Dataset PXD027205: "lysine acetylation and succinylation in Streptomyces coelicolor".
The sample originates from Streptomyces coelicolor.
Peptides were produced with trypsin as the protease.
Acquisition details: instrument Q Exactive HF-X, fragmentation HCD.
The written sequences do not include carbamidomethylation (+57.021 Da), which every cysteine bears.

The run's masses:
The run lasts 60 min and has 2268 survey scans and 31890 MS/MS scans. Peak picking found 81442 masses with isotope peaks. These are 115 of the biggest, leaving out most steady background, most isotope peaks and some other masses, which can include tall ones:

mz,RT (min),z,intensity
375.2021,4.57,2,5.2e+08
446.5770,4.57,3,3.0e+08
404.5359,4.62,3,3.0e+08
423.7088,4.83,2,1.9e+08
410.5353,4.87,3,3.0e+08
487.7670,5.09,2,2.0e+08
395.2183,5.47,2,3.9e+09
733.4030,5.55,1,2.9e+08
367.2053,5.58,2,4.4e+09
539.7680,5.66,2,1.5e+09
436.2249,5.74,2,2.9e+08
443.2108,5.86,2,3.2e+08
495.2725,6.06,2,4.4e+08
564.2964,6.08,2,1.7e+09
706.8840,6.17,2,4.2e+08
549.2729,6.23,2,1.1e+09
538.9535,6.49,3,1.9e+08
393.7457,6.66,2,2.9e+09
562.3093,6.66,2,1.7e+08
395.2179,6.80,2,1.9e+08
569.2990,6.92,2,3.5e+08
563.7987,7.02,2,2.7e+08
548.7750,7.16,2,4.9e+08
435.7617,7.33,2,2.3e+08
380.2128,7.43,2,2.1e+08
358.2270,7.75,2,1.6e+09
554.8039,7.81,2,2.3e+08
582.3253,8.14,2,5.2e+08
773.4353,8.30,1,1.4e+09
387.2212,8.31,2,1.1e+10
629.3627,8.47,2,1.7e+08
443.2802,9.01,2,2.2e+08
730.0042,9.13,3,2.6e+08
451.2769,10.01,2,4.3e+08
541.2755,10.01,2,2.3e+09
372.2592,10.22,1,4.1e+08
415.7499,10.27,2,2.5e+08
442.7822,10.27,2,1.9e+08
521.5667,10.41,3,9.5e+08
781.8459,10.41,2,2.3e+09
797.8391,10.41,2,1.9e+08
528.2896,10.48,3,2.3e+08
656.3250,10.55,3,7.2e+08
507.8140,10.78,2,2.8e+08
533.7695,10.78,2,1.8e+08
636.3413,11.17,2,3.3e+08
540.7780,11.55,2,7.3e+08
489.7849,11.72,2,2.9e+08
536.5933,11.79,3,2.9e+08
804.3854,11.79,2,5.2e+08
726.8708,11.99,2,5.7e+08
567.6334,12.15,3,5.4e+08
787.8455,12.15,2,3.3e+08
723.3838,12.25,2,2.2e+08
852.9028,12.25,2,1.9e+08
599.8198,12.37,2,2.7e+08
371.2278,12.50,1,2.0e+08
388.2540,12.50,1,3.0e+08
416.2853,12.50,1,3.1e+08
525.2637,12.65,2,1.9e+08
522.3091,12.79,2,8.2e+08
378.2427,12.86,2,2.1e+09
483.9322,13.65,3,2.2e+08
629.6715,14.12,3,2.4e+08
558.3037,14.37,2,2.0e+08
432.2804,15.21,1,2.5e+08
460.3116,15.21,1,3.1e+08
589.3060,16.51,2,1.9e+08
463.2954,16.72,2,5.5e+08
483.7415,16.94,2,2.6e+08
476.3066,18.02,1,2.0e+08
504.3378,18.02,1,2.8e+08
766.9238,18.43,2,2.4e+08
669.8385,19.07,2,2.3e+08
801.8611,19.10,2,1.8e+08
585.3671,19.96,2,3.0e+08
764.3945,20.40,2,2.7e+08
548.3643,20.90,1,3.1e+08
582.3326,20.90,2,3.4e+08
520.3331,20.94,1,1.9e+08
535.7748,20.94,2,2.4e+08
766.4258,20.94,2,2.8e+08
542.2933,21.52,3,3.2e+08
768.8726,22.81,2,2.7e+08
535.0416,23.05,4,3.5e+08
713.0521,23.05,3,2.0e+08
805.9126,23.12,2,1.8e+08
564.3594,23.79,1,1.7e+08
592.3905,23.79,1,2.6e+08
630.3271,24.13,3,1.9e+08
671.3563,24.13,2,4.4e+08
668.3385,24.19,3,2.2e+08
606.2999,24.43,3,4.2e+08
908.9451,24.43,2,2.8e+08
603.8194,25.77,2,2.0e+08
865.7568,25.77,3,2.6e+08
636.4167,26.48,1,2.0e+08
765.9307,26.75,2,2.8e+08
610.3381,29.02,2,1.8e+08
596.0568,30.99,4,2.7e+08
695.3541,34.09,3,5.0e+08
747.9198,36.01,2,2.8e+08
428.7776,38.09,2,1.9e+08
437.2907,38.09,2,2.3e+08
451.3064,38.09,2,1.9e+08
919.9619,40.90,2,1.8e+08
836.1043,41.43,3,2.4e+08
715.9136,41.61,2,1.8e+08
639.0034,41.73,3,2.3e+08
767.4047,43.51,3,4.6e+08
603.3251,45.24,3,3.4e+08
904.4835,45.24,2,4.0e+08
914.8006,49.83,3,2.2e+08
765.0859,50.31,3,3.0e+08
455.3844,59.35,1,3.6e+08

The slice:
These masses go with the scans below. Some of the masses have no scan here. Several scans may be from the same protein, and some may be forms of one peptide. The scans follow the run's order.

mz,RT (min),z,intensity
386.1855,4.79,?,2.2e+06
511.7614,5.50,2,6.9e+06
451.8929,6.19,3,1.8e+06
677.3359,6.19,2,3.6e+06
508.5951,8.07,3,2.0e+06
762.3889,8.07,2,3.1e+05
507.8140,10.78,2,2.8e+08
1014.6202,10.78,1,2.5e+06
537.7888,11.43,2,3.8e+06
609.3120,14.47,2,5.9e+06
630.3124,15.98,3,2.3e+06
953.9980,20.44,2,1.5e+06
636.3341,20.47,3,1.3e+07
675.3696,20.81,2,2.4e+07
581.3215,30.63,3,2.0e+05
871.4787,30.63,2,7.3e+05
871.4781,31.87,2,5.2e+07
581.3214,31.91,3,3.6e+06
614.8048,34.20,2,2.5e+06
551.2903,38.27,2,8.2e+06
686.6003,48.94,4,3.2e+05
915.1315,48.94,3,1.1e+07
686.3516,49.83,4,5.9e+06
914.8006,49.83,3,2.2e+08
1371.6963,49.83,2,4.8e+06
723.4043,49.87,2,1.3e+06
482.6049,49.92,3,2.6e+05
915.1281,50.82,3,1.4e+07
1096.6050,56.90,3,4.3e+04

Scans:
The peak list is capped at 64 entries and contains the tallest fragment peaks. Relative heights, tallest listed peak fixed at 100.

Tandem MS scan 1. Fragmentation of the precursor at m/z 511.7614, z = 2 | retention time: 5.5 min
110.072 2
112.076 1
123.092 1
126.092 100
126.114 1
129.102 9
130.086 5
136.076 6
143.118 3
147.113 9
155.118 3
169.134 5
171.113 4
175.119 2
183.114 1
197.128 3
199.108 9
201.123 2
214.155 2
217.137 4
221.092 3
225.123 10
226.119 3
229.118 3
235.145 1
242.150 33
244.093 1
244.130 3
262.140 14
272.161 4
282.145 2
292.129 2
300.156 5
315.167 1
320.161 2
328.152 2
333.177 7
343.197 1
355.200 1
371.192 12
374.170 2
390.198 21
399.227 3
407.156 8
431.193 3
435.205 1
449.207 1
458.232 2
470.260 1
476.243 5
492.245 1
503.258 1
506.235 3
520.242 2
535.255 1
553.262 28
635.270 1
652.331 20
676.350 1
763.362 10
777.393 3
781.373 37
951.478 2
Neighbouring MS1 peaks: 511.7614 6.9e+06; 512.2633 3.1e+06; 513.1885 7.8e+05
Peak identities:
126.092,imm. K(ac)-NH3
129.102,y(1)-H2O
130.086,y(1)-NH3
136.076,imm. Y
143.118,imm. K(ac)
147.113,y(1)
201.123,internal EV-CO
214.155,a(2)
221.092,internal YG
225.123,b(2)-NH3
229.118,internal EV
242.150,b(2)
244.093,internal GAD
244.130,y(2)-H2O
262.140,y(2)
272.161,internal K(ac)E-CO
282.145,internal K(ac)E-H2O
292.129,internal YGA
300.156,internal K(ac)E
315.167,y(3)-H2O
320.161,internal VYG
333.177,y(3)
343.197,a(3)
371.192,b(3)
390.198,y(4)
407.156,internal YGAD
470.260,b(4)
476.243,y(8)(2+)
535.255,y(5)-H2O
553.262,y(5)
652.331,y(6)
763.362,y(7)-H2O
781.373,y(7)
951.478,y(8)
Assignment: AK(ac)EVYGADK
Probability: 99%
Next best: none close
Protein: Dihydrolipoyl dehydrogenase (pdhL, Q9S2Q6)

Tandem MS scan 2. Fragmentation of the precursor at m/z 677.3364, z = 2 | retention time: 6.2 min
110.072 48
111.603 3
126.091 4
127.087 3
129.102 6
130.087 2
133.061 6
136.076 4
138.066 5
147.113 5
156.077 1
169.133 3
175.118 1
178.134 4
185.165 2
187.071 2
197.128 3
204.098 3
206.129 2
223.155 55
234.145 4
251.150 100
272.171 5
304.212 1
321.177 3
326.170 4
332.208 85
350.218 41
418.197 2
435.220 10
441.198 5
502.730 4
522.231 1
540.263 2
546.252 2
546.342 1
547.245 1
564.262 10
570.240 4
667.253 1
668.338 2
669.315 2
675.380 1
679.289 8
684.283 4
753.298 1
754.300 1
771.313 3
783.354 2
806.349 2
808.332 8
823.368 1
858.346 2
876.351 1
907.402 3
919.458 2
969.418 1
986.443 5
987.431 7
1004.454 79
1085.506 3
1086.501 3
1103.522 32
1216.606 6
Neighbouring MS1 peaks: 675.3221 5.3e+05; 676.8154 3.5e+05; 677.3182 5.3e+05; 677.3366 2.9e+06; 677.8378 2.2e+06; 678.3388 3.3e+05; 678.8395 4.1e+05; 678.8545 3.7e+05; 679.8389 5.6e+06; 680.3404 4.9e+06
Peak identities:
110.072,imm. H
129.102,y(1)-H2O
130.087,y(1)-NH3
147.113,y(1)
169.133,internal VP-CO
197.128,internal VP
223.155,a(2)
234.145,y(2)
251.150,b(2)
321.177,y(3)
326.170,internal PVE
332.208,b(3)-H2O
350.218,b(3)
418.197,y(4)-NH3
435.220,y(4)
441.198,internal PVED
502.730,y(9)(2+)
546.252,y(5)-H2O
546.342,b(5)
564.262,y(5)
570.240,internal PVEDE
675.380,b(6)
679.289,y(6)
684.283,internal PVEDEN
808.332,y(7)
907.402,y(8)
919.458,b(8)
986.443,y(9)-H2O
987.431,y(9)-NH3
1004.454,y(9)
1085.506,y(10)-H2O
1086.501,y(10)-NH3
1103.522,y(10)
1216.606,y(11)
Assignment: HLVPVEDENSSK
Probability: 99%
Next best: none close
Protein: Dihydrolipoyl dehydrogenase (pdhL, Q9S2Q6)

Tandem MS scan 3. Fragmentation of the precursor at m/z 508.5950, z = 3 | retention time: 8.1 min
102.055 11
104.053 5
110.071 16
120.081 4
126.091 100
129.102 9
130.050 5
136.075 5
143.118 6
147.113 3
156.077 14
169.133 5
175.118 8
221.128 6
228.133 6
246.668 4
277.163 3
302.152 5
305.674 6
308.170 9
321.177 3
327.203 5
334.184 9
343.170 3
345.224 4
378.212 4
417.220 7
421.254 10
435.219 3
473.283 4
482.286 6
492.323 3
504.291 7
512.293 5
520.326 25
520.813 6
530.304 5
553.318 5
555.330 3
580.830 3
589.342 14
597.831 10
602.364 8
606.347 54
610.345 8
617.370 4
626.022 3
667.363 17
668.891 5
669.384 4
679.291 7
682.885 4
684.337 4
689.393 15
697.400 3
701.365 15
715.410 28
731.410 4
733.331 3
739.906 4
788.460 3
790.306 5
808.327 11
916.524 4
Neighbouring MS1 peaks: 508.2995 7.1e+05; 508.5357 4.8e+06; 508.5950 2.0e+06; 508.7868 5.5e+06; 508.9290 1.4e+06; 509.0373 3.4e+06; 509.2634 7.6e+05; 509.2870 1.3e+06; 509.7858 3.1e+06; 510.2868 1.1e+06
Against scan 2, the neutral mass is about 170.10 Da heavier. Recurring here: that scan's y(1), y(3), y(4), y(6) and y(7). Shifted by that mass: scan 2's b(2) to 421.254 (b(3) here), b(3) to 520.326 (b(4) here).
Peak identities:
102.055,imm. E
110.071,imm. H
126.091,imm. K(ac)-NH3
129.102,y(1)-H2O
143.118,a(1)
147.113,y(1)
308.170,b(2)
321.177,y(3)
421.254,b(3)
435.219,y(4)
520.326,b(4)
617.370,b(5)
679.291,y(6)
790.306,y(7)-H2O
808.327,y(7)
Assignment: K(ac)HLVPVEDENSSK
Probability: 99%
Next best: none close
Protein: Dihydrolipoyl dehydrogenase (pdhL, Q9S2Q6)

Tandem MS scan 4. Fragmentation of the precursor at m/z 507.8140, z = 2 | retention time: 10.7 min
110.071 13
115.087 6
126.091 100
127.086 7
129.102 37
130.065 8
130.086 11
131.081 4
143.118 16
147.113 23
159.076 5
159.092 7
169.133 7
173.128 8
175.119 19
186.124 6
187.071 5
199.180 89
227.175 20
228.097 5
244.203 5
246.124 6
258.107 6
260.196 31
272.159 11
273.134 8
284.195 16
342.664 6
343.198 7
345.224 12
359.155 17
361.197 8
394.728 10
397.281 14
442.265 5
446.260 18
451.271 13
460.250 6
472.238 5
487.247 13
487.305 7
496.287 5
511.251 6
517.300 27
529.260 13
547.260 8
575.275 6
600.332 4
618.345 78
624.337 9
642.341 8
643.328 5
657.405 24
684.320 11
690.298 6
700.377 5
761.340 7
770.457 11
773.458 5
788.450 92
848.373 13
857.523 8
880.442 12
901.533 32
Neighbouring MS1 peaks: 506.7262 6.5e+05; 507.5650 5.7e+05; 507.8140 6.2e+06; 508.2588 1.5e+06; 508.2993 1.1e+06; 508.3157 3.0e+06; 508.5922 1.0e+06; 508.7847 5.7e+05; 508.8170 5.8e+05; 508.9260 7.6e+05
Peak identities:
126.091,imm. K(ac)-NH3
129.102,y(1)-H2O
130.086,y(1)-NH3
143.118,imm. K(ac)
147.113,y(1)
159.076,internal GE-CO
187.071,internal GE
199.180,a(2)
227.175,b(2)
258.107,internal AGE
260.196,y(2)
272.159,internal K(ac)T
284.195,internal LK(ac)
343.198,internal K(ac)TA
359.155,internal TAGE
394.728,y(7)(2+)
397.281,b(3)
442.265,y(8)-H2O(2+)
446.260,y(4)
451.271,y(8)(2+)
517.300,y(5)
600.332,y(6)-H2O
618.345,y(6)
788.450,y(7)
901.533,y(8)
Assignment: ILK(ac)TAGEIK
Probability: 99%
Next best: none close
Protein: Dihydrolipoyl dehydrogenase (pdhL, Q9S2Q6)

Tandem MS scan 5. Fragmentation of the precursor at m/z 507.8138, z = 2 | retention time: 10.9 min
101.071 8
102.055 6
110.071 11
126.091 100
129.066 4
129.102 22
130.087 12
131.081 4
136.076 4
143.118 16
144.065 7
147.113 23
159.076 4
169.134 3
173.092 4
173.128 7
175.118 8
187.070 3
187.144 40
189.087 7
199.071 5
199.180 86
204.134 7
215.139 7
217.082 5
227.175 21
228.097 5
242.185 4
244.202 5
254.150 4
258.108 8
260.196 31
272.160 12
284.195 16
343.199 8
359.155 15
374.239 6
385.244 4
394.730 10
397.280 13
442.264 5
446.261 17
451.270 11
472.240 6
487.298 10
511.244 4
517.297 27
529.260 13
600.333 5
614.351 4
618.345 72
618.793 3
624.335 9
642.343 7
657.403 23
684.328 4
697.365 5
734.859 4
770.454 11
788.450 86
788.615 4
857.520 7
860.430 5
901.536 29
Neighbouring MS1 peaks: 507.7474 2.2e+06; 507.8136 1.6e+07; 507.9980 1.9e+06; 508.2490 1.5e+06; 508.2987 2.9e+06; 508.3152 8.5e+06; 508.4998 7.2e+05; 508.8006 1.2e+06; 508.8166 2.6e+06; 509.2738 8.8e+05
The same precursor as scan 4 and at about the same time. The peaks in common include that scan's y(2), y(4), y(5), y(6), y(7), y(7)(2+), y(8) and y(8)(2+).
Peak identities:
101.071,internal AG-CO
102.055,imm. E
126.091,imm. K(ac)-NH3
129.066,internal AG
129.102,y(1)-H2O
130.087,y(1)-NH3
143.118,imm. K(ac)
147.113,y(1)
159.076,internal GE-CO
173.092,internal TA
187.070,internal GE
199.180,a(2)
227.175,b(2)
242.185,y(2)-H2O
254.150,internal K(ac)T-H2O
258.108,internal AGE
260.196,y(2)
272.160,internal K(ac)T
284.195,internal LK(ac)
343.199,internal K(ac)TA
359.155,internal TAGE
385.244,internal LK(ac)T
394.730,y(7)(2+)
397.280,b(3)
442.264,y(8)-H2O(2+)
446.261,y(4)
451.270,y(8)(2+)
517.297,y(5)
600.333,y(6)-H2O
618.345,y(6)
788.450,y(7)
901.536,y(8)
Assignment: ILK(ac)TAGEIK
Probability: 99%
Next best: none close
Protein: Dihydrolipoyl dehydrogenase (pdhL, Q9S2Q6)

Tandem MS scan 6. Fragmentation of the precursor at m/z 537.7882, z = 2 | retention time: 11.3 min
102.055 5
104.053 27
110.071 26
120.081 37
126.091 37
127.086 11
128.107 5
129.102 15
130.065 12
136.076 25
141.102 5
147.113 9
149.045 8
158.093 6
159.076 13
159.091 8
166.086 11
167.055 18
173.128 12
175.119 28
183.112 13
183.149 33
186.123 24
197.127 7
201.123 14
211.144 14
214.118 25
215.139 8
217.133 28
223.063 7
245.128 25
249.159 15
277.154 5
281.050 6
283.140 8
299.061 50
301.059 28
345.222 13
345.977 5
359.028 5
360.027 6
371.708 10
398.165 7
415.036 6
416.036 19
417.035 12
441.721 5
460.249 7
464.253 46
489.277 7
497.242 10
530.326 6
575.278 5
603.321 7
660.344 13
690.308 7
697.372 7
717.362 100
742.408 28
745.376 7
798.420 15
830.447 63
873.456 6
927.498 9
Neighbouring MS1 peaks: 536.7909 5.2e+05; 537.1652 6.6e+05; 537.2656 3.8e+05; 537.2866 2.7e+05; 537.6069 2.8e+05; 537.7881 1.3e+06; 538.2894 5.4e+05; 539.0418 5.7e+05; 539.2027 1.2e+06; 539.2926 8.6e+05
Peak identities:
120.081,imm. F
126.091,imm. K(ac)-NH3
158.093,y(1)-NH3
175.119,y(1)
217.133,a(2)
245.128,b(2)
464.253,y(9)(2+)
489.277,y(4)
603.321,y(5)
660.344,y(6)
717.362,y(7)
830.447,y(8)
927.498,y(9)
Assignment: FPLGGNGK(ac)SR
Probability: 99%
Next best: none close
Protein: Dihydrolipoyl dehydrogenase (pdhL, Q9S2Q6)

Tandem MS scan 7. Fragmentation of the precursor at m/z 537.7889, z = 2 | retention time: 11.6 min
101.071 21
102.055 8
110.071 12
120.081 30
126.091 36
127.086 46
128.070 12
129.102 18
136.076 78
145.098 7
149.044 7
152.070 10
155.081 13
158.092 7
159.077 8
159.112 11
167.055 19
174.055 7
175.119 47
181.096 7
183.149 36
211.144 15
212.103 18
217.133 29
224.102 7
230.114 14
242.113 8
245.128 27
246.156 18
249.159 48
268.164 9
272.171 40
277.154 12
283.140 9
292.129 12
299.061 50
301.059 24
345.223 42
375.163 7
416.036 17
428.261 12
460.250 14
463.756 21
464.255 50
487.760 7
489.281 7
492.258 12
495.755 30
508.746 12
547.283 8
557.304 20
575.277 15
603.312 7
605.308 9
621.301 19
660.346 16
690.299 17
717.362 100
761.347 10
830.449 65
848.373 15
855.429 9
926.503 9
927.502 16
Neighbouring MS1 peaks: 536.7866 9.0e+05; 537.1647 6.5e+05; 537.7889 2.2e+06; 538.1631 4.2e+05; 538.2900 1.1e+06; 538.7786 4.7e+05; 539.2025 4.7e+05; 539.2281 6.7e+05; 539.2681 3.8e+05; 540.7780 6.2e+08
The same precursor as scan 6 and at about the same time. Shared peaks include scan 6's y(1), y(4), y(5), y(6), y(7), y(8), y(9) and y(9)(2+).
Peak identities:
120.081,imm. F
126.091,imm. K(ac)-NH3
158.092,y(1)-NH3
175.119,y(1)
217.133,a(2)
245.128,b(2)
268.164,internal PLG
464.255,y(9)(2+)
489.281,y(4)
603.312,y(5)
660.346,y(6)
717.362,y(7)
830.449,y(8)
927.502,y(9)
Assignment: FPLGGNGK(ac)SR
Probability: 99%
Next best: none close
Protein: Dihydrolipoyl dehydrogenase (pdhL, Q9S2Q6)

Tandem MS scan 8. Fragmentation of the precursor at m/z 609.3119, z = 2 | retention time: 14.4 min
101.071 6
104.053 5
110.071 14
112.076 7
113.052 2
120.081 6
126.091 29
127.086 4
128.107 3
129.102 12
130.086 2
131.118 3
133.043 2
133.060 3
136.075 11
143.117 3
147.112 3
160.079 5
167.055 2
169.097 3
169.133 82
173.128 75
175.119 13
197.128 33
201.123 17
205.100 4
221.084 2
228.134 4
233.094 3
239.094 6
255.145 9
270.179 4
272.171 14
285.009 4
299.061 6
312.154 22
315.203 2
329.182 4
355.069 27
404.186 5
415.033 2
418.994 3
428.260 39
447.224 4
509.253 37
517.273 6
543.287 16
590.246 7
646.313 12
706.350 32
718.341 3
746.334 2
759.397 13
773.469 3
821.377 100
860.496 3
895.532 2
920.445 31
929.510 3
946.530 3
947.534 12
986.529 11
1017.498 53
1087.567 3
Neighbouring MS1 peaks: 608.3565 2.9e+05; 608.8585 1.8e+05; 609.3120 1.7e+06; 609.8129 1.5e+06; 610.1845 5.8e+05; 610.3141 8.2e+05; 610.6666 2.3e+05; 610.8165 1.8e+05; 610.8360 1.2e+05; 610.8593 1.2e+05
Peak identities:
136.075,imm. Y
169.133,internal VP-CO
173.128,a(2)
175.119,y(1)
197.128,internal VP
201.123,b(2)
255.145,y(2)-NH3
270.179,a(3)
272.171,y(2)
312.154,internal PVD
428.260,y(4)
509.253,y(9)(2+)
543.287,y(5)
590.246,internal PVDYD
706.350,y(6)
821.377,y(7)
920.445,y(8)
1017.498,y(9)
Assignment: TVPVDYDGVPR
Probability: 99%
Next best: none close
Protein: Dihydrolipoyl dehydrogenase (pdhL, Q9S2Q6)

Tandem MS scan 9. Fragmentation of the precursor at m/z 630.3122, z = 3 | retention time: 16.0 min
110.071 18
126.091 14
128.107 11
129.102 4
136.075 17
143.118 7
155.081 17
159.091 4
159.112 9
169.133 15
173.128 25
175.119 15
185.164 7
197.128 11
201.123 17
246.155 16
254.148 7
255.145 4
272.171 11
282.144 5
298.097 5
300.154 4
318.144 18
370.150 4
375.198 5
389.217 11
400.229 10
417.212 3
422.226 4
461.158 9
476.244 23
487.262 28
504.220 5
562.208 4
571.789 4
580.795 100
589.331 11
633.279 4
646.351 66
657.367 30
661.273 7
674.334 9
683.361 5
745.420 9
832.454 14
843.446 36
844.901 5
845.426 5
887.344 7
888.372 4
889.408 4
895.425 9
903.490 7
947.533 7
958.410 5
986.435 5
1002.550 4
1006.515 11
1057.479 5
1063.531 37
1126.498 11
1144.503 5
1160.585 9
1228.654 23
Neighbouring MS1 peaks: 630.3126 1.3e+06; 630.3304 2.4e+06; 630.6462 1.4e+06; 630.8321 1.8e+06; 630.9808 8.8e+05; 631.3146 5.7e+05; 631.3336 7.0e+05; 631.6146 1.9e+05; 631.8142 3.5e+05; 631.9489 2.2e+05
Peak identities:
110.071,imm. H
136.075,imm. Y
173.128,a(2)
175.119,y(1)
201.123,b(2)
246.155,y(2)
282.144,internal EVA-H2O
300.154,internal EVA
375.198,y(3)
461.158,internal YCH
476.244,y(4)
562.208,internal TYCH
589.331,y(5)
633.279,a(5)
646.351,y(6)
661.273,b(5)
683.361,y(13)(2+)
745.420,y(7)
832.454,y(8)
844.901,y(15)(2+)
895.425,y(16)(2+)
903.490,y(9)
986.435,b(8)
1002.550,y(10)
1057.479,b(9)
1126.498,b(10)-H2O
1144.503,b(10)
1228.654,y(12)
Assignment: VTYCHPEVASVGLTEAR
Probability: 99%
Next best: none close
Protein: Dihydrolipoyl dehydrogenase (pdhL, Q9S2Q6)

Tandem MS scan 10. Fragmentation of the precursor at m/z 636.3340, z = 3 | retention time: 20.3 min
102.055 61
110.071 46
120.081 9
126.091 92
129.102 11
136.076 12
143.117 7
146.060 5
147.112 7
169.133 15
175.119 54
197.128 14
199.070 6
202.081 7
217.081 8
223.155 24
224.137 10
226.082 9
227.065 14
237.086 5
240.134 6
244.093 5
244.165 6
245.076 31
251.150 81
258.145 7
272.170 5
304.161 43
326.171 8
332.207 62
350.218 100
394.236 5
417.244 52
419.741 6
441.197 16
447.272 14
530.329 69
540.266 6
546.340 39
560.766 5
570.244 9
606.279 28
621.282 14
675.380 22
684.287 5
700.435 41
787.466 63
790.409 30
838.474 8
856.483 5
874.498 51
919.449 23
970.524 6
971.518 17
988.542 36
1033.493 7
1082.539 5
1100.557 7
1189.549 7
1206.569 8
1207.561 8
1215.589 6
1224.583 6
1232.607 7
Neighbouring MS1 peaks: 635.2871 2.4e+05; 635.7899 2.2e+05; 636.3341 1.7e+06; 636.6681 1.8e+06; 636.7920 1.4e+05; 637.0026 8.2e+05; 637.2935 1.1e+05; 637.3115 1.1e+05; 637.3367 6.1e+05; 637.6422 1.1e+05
Against scan 2, the neutral mass is about 553.32 Da heavier. Shared peaks include that scan's b(2), b(3), b(5), b(6) and b(8). Moved by the same mass: scan 2's y(1) to 700.435 (y(5) here), y(2) to 787.466 (y(6) here), y(3) to 874.498 (y(7) here), y(4) to 988.542 (y(8) here), y(6) to 1232.607 (y(10) here).
Peak identities:
102.055,imm. E
110.071,imm. H
126.091,imm. K(ac)-NH3
143.117,imm. K(ac)
169.133,internal VP-CO
175.119,y(1)
197.128,internal VP
202.081,internal NS
217.081,internal ED-CO
223.155,a(2)
224.137,b(4)(2+)
226.082,internal EN-H2O
227.065,internal ED-H2O
240.134,internal SK(ac)-H2O
244.093,internal EN
245.076,internal ED
251.150,b(2)
258.145,internal SK(ac)
304.161,y(2)
326.171,internal PVE
332.207,b(3)-H2O
350.218,b(3)
394.236,y(6)(2+)
417.244,y(3)
441.197,internal PVED
447.272,b(4)
530.329,y(4)
546.340,b(5)
560.766,b(10)(2+)
570.244,internal PVEDE
675.380,b(6)
684.287,internal PVEDEN
700.435,y(5)
787.466,y(6)
790.409,b(7)
856.483,y(7)-H2O
874.498,y(7)
919.449,b(8)
970.524,y(8)-H2O
971.518,y(8)-NH3
988.542,y(8)
1033.493,b(9)
1100.557,y(9)-NH3
1189.549,b(11)-H2O
1207.561,b(11)
1215.589,y(10)-NH3
1232.607,y(10)
Assignment: HLVPVEDENSSK(ac)LLER
Probability: 99%
Next best: none close
Protein: Dihydrolipoyl dehydrogenase (pdhL, Q9S2Q6)

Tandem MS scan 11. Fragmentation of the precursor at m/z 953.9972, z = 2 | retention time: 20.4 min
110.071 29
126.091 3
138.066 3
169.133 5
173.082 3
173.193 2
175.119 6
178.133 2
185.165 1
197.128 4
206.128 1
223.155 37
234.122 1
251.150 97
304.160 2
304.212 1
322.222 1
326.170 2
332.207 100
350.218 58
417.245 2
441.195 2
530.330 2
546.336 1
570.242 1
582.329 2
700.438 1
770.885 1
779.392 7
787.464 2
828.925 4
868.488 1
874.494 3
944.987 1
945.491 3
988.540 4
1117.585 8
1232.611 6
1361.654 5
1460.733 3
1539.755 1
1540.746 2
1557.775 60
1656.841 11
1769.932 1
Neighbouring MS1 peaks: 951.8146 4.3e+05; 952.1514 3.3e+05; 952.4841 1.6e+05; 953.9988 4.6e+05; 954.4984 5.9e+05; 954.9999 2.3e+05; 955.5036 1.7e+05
The same neutral mass as scan 10, at another charge and at about the same time. Recurring here: that scan's y(2), y(3), y(4), y(5), y(6), y(7), y(8) and y(10).
Peak identities:
110.071,imm. H
126.091,imm. K(ac)-NH3
169.133,internal VP-CO
175.119,y(1)
197.128,internal VP
223.155,a(2)
251.150,b(2)
304.160,y(2)
322.222,a(3)
326.170,internal PVE
332.207,b(3)-H2O
350.218,b(3)
417.245,y(3)
441.195,internal PVED
530.330,y(4)
546.336,b(5)
570.242,internal PVEDE
700.438,y(5)
779.392,y(13)(2+)
787.464,y(6)
828.925,y(14)(2+)
874.494,y(7)
944.987,p-H2O(2+)
945.491,p-NH3(2+)
988.540,y(8)
1117.585,y(9)
1232.611,y(10)
1361.654,y(11)
1460.733,y(12)
1539.755,y(13)-H2O
1540.746,y(13)-NH3
1557.775,y(13)
1656.841,y(14)
1769.932,y(15)
Assignment: HLVPVEDENSSK(ac)LLER
Probability: 99%
Next best: none close
Protein: Dihydrolipoyl dehydrogenase (pdhL, Q9S2Q6)

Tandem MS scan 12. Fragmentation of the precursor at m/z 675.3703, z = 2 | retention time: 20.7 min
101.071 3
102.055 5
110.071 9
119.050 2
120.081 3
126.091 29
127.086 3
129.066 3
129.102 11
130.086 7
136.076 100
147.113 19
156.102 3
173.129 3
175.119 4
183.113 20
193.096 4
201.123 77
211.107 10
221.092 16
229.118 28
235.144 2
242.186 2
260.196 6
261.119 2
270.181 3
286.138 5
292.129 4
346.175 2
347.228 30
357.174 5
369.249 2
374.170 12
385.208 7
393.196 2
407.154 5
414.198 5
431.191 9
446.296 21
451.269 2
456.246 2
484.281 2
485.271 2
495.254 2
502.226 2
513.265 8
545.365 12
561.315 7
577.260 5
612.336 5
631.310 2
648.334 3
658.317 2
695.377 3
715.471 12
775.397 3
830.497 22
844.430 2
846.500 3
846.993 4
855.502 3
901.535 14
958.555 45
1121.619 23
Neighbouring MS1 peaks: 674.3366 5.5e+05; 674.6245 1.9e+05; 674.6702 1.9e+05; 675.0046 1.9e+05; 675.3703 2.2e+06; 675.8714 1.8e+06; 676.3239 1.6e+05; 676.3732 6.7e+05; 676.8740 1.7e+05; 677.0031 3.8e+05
Peak identities:
101.071,internal GA-CO
102.055,a(1)
126.091,imm. K(ac)-NH3
129.066,internal GA
129.102,y(1)-H2O
130.086,y(1)-NH3
136.076,imm. Y
147.113,y(1)
193.096,internal YG-CO
201.123,a(2)
211.107,b(2)-H2O
221.092,internal YG
229.118,b(2)
242.186,y(2)-H2O
260.196,y(2)
270.181,internal K(ac)V
286.138,internal DK(ac)
292.129,internal YGA
347.228,y(3)
357.174,internal ADK(ac)
369.249,internal K(ac)VV
374.170,b(3)-H2O
385.208,internal DK(ac)V
407.154,internal YGAD
414.198,internal GADK(ac)
431.191,b(4)-H2O
446.296,y(4)
451.269,y(8)(2+)
456.246,internal ADK(ac)V
502.226,b(5)-H2O
545.365,y(5)
561.315,y(10)(2+)
715.471,y(6)
830.497,y(7)
901.535,y(8)
958.555,y(9)
1121.619,y(10)
Assignment: EVYGADK(ac)VVSIK
Probability: 99%
Next best: none close
Protein: Dihydrolipoyl dehydrogenase (pdhL, Q9S2Q6)

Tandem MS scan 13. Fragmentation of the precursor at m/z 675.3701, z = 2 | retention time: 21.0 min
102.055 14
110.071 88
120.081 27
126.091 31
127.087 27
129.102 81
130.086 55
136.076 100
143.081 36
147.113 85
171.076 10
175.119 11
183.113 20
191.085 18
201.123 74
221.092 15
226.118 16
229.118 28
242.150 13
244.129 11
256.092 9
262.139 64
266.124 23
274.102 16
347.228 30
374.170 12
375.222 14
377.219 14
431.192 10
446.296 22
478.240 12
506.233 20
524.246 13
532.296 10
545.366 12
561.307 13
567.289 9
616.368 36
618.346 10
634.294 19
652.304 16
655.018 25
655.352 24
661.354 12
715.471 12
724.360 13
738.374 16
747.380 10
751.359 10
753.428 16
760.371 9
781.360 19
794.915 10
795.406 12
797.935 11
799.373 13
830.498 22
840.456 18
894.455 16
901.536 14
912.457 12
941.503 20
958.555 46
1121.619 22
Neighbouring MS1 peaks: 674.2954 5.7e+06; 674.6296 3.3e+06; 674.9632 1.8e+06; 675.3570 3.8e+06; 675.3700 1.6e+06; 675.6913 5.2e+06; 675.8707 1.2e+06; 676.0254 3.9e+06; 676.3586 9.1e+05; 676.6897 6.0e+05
The same precursor as scan 12 and at about the same time. Recurring here: that scan's y(4), y(5), y(6), y(7), y(8), y(9), y(10) and y(10)(2+).
Peak identities:
102.055,a(1)
126.091,imm. K(ac)-NH3
129.102,y(1)-H2O
130.086,y(1)-NH3
136.076,imm. Y
147.113,y(1)
201.123,a(2)
229.118,b(2)
347.228,y(3)
374.170,b(3)-H2O
431.192,b(4)-H2O
446.296,y(4)
545.366,y(5)
561.307,y(10)(2+)
715.471,y(6)
830.498,y(7)
901.536,y(8)
958.555,y(9)
1121.619,y(10)
Assignment: EVYGADK(ac)VVSIK
Probability: 99%
Next best: none close
Protein: Dihydrolipoyl dehydrogenase (pdhL, Q9S2Q6)

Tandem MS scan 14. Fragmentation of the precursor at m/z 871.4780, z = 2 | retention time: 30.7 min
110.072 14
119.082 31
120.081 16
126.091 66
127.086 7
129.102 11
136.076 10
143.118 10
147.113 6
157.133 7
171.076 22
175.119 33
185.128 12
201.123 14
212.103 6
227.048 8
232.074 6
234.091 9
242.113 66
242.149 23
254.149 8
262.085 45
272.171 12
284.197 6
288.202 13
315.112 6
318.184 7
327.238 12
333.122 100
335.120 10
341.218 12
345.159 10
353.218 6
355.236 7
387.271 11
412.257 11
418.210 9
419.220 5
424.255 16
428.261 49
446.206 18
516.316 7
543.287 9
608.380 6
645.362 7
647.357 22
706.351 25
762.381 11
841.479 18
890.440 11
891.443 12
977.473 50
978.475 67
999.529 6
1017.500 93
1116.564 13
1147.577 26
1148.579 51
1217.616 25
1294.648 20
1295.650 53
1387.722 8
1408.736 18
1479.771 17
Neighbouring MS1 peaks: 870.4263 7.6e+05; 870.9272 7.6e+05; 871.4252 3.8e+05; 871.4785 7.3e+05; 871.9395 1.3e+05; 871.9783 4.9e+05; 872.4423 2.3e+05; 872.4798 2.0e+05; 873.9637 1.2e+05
Relative to scan 8, this peptide measures about 524.33 Da heavier. Recurring here: scan 8's y(1), y(2), y(4), y(5), y(6) and y(9).
Peak identities:
126.091,imm. K(ac)-NH3
136.076,imm. Y
143.118,imm. K(ac)
157.133,a(2)
175.119,y(1)
185.128,b(2)
242.149,b(3)
254.149,internal GVP
272.171,y(2)
327.238,a(4)
341.218,internal GLK(ac)
355.236,b(4)
412.257,internal AGLK(ac)
428.261,y(4)
543.287,y(5)
608.380,b(6)-H2O
706.351,y(6)
1017.500,y(9)
1116.564,y(10)
1217.616,y(11)
1387.722,y(12)
Assignment: LAGLK(ac)TVPVDYDGVPR
Probability: 99%
Next best: none close
Protein: Dihydrolipoyl dehydrogenase (pdhL, Q9S2Q6)

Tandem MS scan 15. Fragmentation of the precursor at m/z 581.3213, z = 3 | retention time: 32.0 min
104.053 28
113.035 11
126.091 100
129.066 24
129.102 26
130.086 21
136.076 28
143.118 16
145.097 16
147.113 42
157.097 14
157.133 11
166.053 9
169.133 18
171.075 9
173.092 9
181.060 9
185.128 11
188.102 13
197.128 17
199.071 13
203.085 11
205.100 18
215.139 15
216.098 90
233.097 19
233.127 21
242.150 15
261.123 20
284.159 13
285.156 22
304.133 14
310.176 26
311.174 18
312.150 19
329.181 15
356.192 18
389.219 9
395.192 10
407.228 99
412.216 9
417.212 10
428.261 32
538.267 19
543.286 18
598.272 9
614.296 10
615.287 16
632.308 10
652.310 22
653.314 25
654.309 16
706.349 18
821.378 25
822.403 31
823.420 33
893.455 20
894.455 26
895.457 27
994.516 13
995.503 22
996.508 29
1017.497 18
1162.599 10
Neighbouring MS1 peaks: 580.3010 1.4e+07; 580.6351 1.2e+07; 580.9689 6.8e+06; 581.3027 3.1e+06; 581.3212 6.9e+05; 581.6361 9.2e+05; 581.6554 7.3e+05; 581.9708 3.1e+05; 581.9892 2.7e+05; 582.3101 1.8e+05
Same neutral mass as scan 14, at another charge. Shared peaks include that scan's b(2), b(3), y(4), y(5), y(6) and y(9).
Peak identities:
126.091,imm. K(ac)-NH3
136.076,imm. Y
143.118,imm. K(ac)
157.133,a(2)
185.128,b(2)
242.150,b(3)
428.261,y(4)
543.286,y(5)
706.349,y(6)
821.378,y(7)
1017.497,y(9)
Assignment: LAGLK(ac)TVPVDYDGVPR
Probability: 90%
Next best: none close
Protein: Dihydrolipoyl dehydrogenase (pdhL, Q9S2Q6)

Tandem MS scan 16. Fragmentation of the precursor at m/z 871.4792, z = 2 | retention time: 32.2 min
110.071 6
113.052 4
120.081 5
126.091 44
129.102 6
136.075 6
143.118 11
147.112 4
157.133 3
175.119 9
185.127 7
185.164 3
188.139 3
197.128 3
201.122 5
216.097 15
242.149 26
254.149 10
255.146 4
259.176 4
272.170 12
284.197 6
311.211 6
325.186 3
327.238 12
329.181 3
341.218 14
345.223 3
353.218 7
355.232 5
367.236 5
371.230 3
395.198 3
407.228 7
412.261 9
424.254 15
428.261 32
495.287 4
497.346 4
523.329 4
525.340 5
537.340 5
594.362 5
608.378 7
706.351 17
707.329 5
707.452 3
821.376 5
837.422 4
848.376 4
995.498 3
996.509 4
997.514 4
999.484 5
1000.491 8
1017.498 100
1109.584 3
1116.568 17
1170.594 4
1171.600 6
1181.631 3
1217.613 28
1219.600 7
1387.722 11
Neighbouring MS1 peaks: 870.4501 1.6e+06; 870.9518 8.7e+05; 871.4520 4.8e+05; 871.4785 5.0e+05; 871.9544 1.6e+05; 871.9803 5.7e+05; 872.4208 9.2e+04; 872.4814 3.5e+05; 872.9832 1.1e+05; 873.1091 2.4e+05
The same neutral mass as scan 15, at another charge and at about the same time. The peaks in common include that scan's b(2), b(3), y(4), y(6), y(7) and y(9).
Peak identities:
126.091,imm. K(ac)-NH3
136.075,imm. Y
143.118,imm. K(ac)
157.133,a(2)
175.119,y(1)
185.127,b(2)
197.128,internal VP
201.122,internal TV
242.149,b(3)
254.149,internal GVP
255.146,y(2)-NH3
272.170,y(2)
284.197,internal LK(ac)
327.238,a(4)
341.218,internal GLK(ac)
353.218,internal K(ac)TV-H2O
355.232,b(4)
371.230,internal K(ac)TV
428.261,y(4)
497.346,a(5)
525.340,b(5)
608.378,b(6)-H2O
706.351,y(6)
821.376,y(7)
999.484,y(9)-H2O
1017.498,y(9)
1116.568,y(10)
1217.613,y(11)
1387.722,y(12)
Assignment: LAGLK(ac)TVPVDYDGVPR
Probability: 99%
Next best: none close
Protein: Dihydrolipoyl dehydrogenase (pdhL, Q9S2Q6)

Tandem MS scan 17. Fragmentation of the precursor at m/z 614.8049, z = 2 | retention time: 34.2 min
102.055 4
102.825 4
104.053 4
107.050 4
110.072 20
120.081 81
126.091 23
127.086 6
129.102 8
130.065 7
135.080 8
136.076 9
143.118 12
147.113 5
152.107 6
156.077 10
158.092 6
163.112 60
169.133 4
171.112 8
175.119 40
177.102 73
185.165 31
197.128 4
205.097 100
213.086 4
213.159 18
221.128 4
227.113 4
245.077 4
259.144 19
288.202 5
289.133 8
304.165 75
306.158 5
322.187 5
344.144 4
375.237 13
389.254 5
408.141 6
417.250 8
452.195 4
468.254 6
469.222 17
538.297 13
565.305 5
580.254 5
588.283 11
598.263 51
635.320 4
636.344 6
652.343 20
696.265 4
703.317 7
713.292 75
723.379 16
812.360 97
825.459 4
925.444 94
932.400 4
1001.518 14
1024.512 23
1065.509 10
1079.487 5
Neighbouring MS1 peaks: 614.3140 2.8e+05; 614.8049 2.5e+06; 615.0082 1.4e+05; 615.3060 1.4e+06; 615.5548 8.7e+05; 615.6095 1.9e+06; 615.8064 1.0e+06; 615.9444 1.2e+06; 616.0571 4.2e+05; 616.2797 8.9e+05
Peak identities:
102.055,imm. E
104.053,imm. M
120.081,imm. F
136.076,imm. Y
158.092,y(1)-NH3
175.119,y(1)
177.102,a(2)
185.165,internal VL-CO
205.097,b(2)
213.159,internal VL
245.077,internal DE
289.133,y(2)-NH3
304.165,b(3)
306.158,y(2)
344.144,internal VDE
389.254,a(4)
408.141,internal DEY
417.250,b(4)
452.195,y(3)-NH3
469.222,y(3)
580.254,y(4)-H2O
598.263,y(4)
696.265,y(5)-NH3
713.292,y(5)
812.360,y(6)
925.444,y(7)
1024.512,y(8)
Assignment: GFVLVDEYMR
Probability: 99%
Next best: none close
Protein: Dihydrolipoyl dehydrogenase (pdhL, Q9S2Q6)

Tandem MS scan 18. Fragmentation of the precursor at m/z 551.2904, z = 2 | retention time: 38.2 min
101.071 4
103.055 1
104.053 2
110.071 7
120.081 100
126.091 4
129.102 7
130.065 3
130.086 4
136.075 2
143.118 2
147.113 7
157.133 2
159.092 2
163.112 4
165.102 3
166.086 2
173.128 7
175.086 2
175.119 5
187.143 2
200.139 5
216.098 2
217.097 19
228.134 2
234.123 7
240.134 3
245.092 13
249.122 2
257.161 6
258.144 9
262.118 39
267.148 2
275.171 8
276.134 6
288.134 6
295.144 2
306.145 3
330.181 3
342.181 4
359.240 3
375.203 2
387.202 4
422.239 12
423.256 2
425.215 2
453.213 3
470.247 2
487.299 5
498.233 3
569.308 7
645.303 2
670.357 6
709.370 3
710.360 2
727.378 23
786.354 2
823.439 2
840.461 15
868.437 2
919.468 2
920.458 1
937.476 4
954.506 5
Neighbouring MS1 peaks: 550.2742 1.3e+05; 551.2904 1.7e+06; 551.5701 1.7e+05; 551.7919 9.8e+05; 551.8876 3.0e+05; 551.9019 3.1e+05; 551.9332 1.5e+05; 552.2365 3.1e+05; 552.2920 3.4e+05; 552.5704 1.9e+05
Peak identities:
101.071,imm. Q
120.081,imm. F
129.102,y(1)-H2O
130.086,y(1)-NH3
147.113,y(1)
200.139,internal NL-CO
228.134,internal NL
234.123,a(2)
245.092,b(2)-NH3
249.122,internal TF
257.161,y(2)-H2O
258.144,y(2)-NH3
262.118,b(2)
267.148,internal FF-CO
275.171,y(2)
276.134,internal FQ
288.134,internal GTF-H2O
295.144,internal FF
306.145,internal GTF
375.203,b(3)
422.239,y(3)
453.213,internal GTFF
569.308,y(4)
670.357,y(5)
709.370,y(6)-H2O
727.378,y(6)
823.439,y(7)-NH3
840.461,y(7)
937.476,y(8)-NH3
954.506,y(8)
Assignment: FNLGTFFQK
Probability: 99%
Next best: none close
Protein: Dihydrolipoyl dehydrogenase (pdhL, Q9S2Q6)

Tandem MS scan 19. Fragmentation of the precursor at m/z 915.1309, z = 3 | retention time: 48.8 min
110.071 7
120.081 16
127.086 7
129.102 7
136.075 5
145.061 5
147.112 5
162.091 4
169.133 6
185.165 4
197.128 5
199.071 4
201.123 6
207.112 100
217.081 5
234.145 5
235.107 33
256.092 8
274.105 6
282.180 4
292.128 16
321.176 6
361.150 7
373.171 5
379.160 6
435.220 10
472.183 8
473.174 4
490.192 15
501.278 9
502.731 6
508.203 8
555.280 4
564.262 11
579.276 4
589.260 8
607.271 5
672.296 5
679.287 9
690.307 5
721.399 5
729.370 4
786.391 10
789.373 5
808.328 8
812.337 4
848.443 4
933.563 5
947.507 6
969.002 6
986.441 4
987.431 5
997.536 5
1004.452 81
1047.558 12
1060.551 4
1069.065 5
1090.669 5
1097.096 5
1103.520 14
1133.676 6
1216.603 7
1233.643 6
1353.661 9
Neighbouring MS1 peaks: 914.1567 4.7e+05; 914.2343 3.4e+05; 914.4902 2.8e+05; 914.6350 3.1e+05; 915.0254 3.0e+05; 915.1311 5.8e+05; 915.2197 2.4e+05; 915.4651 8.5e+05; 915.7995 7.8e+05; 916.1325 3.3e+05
Compared with scan 2, this peptide measures about 1389.71 Da heavier. Recurring here: that scan's y(4), y(5), y(6), y(7), y(9), y(9)(2+), y(10) and y(11).
Peak identities:
110.071,imm. H
120.081,imm. F
129.102,y(1)-H2O
145.061,internal GS
147.112,y(1)
169.133,internal VP-CO
197.128,internal VP
199.071,internal SE-H2O
201.123,internal VT
207.112,a(2)
217.081,internal SE
234.145,y(2)
235.107,b(2)
256.092,internal GSE-H2O
274.105,internal GSE
292.128,b(3)
321.176,y(3)
361.150,b(4)-H2O
373.171,internal GSEV
379.160,b(4)
435.220,y(4)
490.192,b(5)-H2O
502.731,y(9)(2+)
508.203,b(5)
564.262,y(5)
579.276,a(6)
589.260,b(6)-H2O
607.271,b(6)
679.287,y(6)
690.307,b(7)-H2O
789.373,b(8)-H2O
808.328,y(7)
969.002,y(17)(2+)
986.441,y(9)-H2O
987.431,y(9)-NH3
1004.452,y(9)
1060.551,y(19)-NH3(2+)
1069.065,y(19)(2+)
1103.520,y(10)
1216.603,y(11)
1353.661,y(12)
Assignment: SFGSEVTVIEGLK(carb)HLVPVEDENSSK
Probability: 90%
Next best: none close
Protein: Dihydrolipoyl dehydrogenase (pdhL, Q9S2Q6)

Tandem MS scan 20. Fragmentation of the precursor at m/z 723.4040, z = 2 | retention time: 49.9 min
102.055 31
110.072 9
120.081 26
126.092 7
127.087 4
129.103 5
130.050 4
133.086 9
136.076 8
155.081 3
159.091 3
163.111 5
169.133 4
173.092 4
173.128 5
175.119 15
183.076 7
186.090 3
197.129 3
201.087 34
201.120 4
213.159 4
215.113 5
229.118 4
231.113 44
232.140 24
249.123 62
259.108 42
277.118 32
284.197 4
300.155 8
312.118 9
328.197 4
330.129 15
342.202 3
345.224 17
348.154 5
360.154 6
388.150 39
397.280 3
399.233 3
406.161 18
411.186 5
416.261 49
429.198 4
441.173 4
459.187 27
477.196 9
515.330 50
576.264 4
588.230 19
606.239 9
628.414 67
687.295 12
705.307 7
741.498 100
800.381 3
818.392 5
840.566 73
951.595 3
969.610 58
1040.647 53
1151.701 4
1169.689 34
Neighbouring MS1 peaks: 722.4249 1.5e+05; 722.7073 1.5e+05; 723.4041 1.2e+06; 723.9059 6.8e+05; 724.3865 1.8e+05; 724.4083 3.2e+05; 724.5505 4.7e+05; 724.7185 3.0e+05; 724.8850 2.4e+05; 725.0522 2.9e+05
Peak identities:
102.055,a(1)
120.081,imm. F
173.092,internal EA-CO
175.119,y(1)
183.076,internal EA-H2O
201.087,internal EA
213.159,internal VL
215.113,y(2)-NH3
229.118,internal EV
232.140,y(2)
249.123,a(2)
259.108,b(2)-H2O
277.118,b(2)
284.197,internal LVA
300.155,internal AEV
312.118,internal EAE-H2O
328.197,y(3)-NH3
330.129,internal EAE
342.202,internal EVL
345.224,y(3)
348.154,internal FEA
388.150,b(3)-H2O
397.280,internal LLVA
399.233,y(4)-NH3
406.161,b(3)
416.261,y(4)
429.198,internal EAEV
459.187,b(4)-H2O
477.196,b(4)
515.330,y(5)
588.230,b(5)-H2O
606.239,b(5)
628.414,y(6)
687.295,b(6)-H2O
705.307,b(6)
741.498,y(7)
800.381,b(7)-H2O
818.392,b(7)
840.566,y(8)
951.595,y(9)-H2O
969.610,y(9)
1040.647,y(10)
1169.689,y(11)
Assignment: EFEAEVLLVAIGR
Probability: 99%
Next best: none close
Protein: Dihydrolipoyl dehydrogenase (pdhL, Q9S2Q6)

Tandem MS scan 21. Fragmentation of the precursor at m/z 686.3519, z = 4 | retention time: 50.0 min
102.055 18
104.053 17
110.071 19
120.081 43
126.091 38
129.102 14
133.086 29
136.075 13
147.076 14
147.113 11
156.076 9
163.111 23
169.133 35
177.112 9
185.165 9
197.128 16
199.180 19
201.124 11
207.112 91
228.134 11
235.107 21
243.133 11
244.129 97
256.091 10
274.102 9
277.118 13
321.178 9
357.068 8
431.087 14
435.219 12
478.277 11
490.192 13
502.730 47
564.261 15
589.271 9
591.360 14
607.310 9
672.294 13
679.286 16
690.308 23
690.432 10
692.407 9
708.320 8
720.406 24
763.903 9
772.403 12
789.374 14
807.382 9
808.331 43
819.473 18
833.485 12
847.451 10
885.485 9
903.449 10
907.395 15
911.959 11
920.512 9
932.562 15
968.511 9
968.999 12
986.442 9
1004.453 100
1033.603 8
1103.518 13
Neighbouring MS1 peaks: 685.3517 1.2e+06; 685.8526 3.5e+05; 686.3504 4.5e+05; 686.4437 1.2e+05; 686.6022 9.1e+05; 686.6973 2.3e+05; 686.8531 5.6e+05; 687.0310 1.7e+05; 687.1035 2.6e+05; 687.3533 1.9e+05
Compared with scan 3, the neutral mass is about 1218.62 Da heavier. Shared peaks include that scan's y(1), y(3), y(4), y(6) and y(7).
Peak identities:
102.055,imm. E
110.071,imm. H
120.081,imm. F
126.091,imm. K(ac)-NH3
129.102,y(1)-H2O
147.113,y(1)
169.133,internal VP-CO
197.128,internal VP
201.124,internal VT
207.112,a(2)
235.107,b(2)
243.133,internal IE
256.091,internal GSE-H2O
274.102,internal GSE
321.178,y(3)
435.219,y(4)
478.277,internal GLK(ac)H
490.192,b(5)-H2O
502.730,y(9)(2+)
564.261,y(5)
679.286,y(6)
690.308,b(7)-H2O
708.320,b(7)
763.903,b(14)(2+)
789.374,b(8)-H2O
807.382,b(8)
808.331,y(7)
903.449,y(16)-NH3(2+)
907.395,y(8)
911.959,y(16)(2+)
968.511,y(17)(2+)
986.442,y(9)-H2O
1004.453,y(9)
1103.518,y(10)
Assignment: SFGSEVTVIEGLK(ac)HLVPVEDENSSK
Probability: 99%
Next best: none close
Protein: Dihydrolipoyl dehydrogenase (pdhL, Q9S2Q6)

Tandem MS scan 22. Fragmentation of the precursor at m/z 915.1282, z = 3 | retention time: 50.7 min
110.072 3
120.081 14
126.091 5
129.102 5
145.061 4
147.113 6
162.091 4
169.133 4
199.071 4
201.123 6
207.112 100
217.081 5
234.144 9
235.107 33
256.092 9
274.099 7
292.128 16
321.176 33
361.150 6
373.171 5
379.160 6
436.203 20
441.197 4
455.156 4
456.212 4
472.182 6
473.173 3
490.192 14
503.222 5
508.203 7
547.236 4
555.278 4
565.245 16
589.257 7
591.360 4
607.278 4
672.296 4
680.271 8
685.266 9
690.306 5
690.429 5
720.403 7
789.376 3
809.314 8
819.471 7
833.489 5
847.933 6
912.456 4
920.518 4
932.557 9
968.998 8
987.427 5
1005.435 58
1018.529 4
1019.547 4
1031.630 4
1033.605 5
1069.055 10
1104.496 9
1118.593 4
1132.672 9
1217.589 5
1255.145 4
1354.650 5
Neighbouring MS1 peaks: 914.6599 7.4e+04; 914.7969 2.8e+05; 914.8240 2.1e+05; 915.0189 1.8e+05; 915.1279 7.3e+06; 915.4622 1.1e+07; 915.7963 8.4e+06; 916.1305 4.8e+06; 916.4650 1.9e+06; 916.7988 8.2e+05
The same precursor as scan 19, but 2 min later. Shared peaks include that scan's b(3), b(4), b(5), y(1), y(2), y(3), y(17)(2+) and y(19)(2+).
Peak identities:
110.072,imm. H
120.081,imm. F
129.102,y(1)-H2O
145.061,internal GS
147.113,y(1)
199.071,internal SE-H2O
201.123,internal VT
207.112,a(2)
217.081,internal SE
234.144,y(2)
235.107,b(2)
292.128,b(3)
321.176,y(3)
361.150,b(4)-H2O
373.171,internal GSEV
379.160,b(4)
441.197,internal PVED
490.192,b(5)-H2O
508.203,b(5)
547.236,y(5)-NH3
589.257,b(6)-H2O
690.306,b(7)-H2O
789.376,b(8)-H2O
847.933,y(15)(2+)
912.456,y(16)(2+)
968.998,y(17)(2+)
987.427,y(9)-NH3
1018.529,y(18)(2+)
1069.055,y(19)(2+)
1118.593,y(20)(2+)
1255.145,y(23)(2+)
Assignment: SFGSEVTVIEGLK(carb)HLVPVEDENSSK
Probability: 80%
Next best: none close
Protein: Dihydrolipoyl dehydrogenase (pdhL, Q9S2Q6), if the peptide is right

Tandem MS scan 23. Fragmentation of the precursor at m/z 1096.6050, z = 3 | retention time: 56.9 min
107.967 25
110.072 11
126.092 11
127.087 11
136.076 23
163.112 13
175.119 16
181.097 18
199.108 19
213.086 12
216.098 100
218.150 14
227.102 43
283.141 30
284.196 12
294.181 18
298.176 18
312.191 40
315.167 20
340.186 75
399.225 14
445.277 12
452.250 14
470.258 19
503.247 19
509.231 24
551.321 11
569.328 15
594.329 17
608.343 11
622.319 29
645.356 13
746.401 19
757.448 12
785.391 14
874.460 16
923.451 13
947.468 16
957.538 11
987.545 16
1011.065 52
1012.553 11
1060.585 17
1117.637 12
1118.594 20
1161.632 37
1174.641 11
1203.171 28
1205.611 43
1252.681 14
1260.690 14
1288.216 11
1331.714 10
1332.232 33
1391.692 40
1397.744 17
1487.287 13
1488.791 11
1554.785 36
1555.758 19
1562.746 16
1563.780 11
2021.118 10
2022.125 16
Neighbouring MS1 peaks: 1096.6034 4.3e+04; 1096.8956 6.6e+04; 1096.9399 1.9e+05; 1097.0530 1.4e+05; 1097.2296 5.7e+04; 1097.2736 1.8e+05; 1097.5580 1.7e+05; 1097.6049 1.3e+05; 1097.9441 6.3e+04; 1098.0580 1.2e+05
Peak identities:
110.072,imm. H
175.119,y(1)
216.098,b(2)
284.196,internal GIL
294.181,y(5)(2+)
298.176,internal VPT
312.191,internal PTI
315.167,b(3)
399.225,internal PTIS
470.258,y(9)-H2O(2+)
569.328,internal PTISAV
608.343,b(6)-H2O
757.448,y(7)
957.538,y(9)
1011.065,y(19)(2+)
1060.585,y(20)(2+)
1161.632,y(11)
1174.641,y(22)(2+)
1203.171,y(23)(2+)
1252.681,y(24)(2+)
1260.690,y(12)
1288.216,y(25)(2+)
1331.714,y(26)(2+)
1397.744,y(13)
2021.118,y(19)
2022.125,y(19) M+1
Assignment: TNVPTISAVGDLVPTLQLAHVGFAEGILVAER
Probability: 99%
Next best: none close
Protein: Dihydrolipoyl dehydrogenase (pdhL, Q9S2Q6)

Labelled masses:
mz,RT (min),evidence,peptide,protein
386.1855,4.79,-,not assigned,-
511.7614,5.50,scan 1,AK(ac)EVYGADK,pdhL
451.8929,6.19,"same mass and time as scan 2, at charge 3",HLVPVEDENSSK,pdhL
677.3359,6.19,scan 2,HLVPVEDENSSK,pdhL
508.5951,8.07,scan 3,K(ac)HLVPVEDENSSK,pdhL
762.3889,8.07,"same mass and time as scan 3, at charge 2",K(ac)HLVPVEDENSSK,pdhL
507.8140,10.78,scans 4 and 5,ILK(ac)TAGEIK,pdhL
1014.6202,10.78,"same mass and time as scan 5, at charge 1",ILK(ac)TAGEIK,pdhL
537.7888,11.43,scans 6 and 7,FPLGGNGK(ac)SR,pdhL
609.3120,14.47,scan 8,TVPVDYDGVPR,pdhL
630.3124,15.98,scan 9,VTYCHPEVASVGLTEAR,pdhL
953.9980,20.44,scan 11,HLVPVEDENSSK(ac)LLER,pdhL
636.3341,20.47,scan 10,HLVPVEDENSSK(ac)LLER,pdhL
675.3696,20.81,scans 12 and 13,EVYGADK(ac)VVSIK,pdhL
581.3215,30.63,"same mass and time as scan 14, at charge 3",LAGLK(ac)TVPVDYDGVPR,pdhL
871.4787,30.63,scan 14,LAGLK(ac)TVPVDYDGVPR,pdhL
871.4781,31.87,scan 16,LAGLK(ac)TVPVDYDGVPR,pdhL
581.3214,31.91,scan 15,LAGLK(ac)TVPVDYDGVPR,pdhL
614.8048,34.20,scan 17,GFVLVDEYMR,pdhL
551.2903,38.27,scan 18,FNLGTFFQK,pdhL
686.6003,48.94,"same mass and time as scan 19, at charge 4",SFGSEVTVIEGLK(carb)HLVPVEDENSSK,pdhL
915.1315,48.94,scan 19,SFGSEVTVIEGLK(carb)HLVPVEDENSSK,pdhL
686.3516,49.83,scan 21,SFGSEVTVIEGLK(ac)HLVPVEDENSSK,pdhL
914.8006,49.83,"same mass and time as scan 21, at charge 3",SFGSEVTVIEGLK(ac)HLVPVEDENSSK,pdhL
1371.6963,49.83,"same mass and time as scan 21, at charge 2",SFGSEVTVIEGLK(ac)HLVPVEDENSSK,pdhL
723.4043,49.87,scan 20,EFEAEVLLVAIGR,pdhL
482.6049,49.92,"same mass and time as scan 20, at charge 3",EFEAEVLLVAIGR,pdhL
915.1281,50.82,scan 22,SFGSEVTVIEGLK(carb)HLVPVEDENSSK (uncertain),"pdhL, if the peptide is right"
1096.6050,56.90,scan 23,TNVPTISAVGDLVPTLQLAHVGFAEGILVAER,pdhL

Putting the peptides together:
- Scans 1, 2, 3, 4, 5, 6, 7, 8, 9, 10, 11, 12, 13, 14, 15, 16, 17, 18, 19, 20, 21 and 23: 15 peptides of Dihydrolipoyl dehydrogenase (pdhL, Q9S2Q6). These scans cover residues 217-245, 254-262, 279-291 and 310-417 of its 486 residues. Scan 22 may belong here too.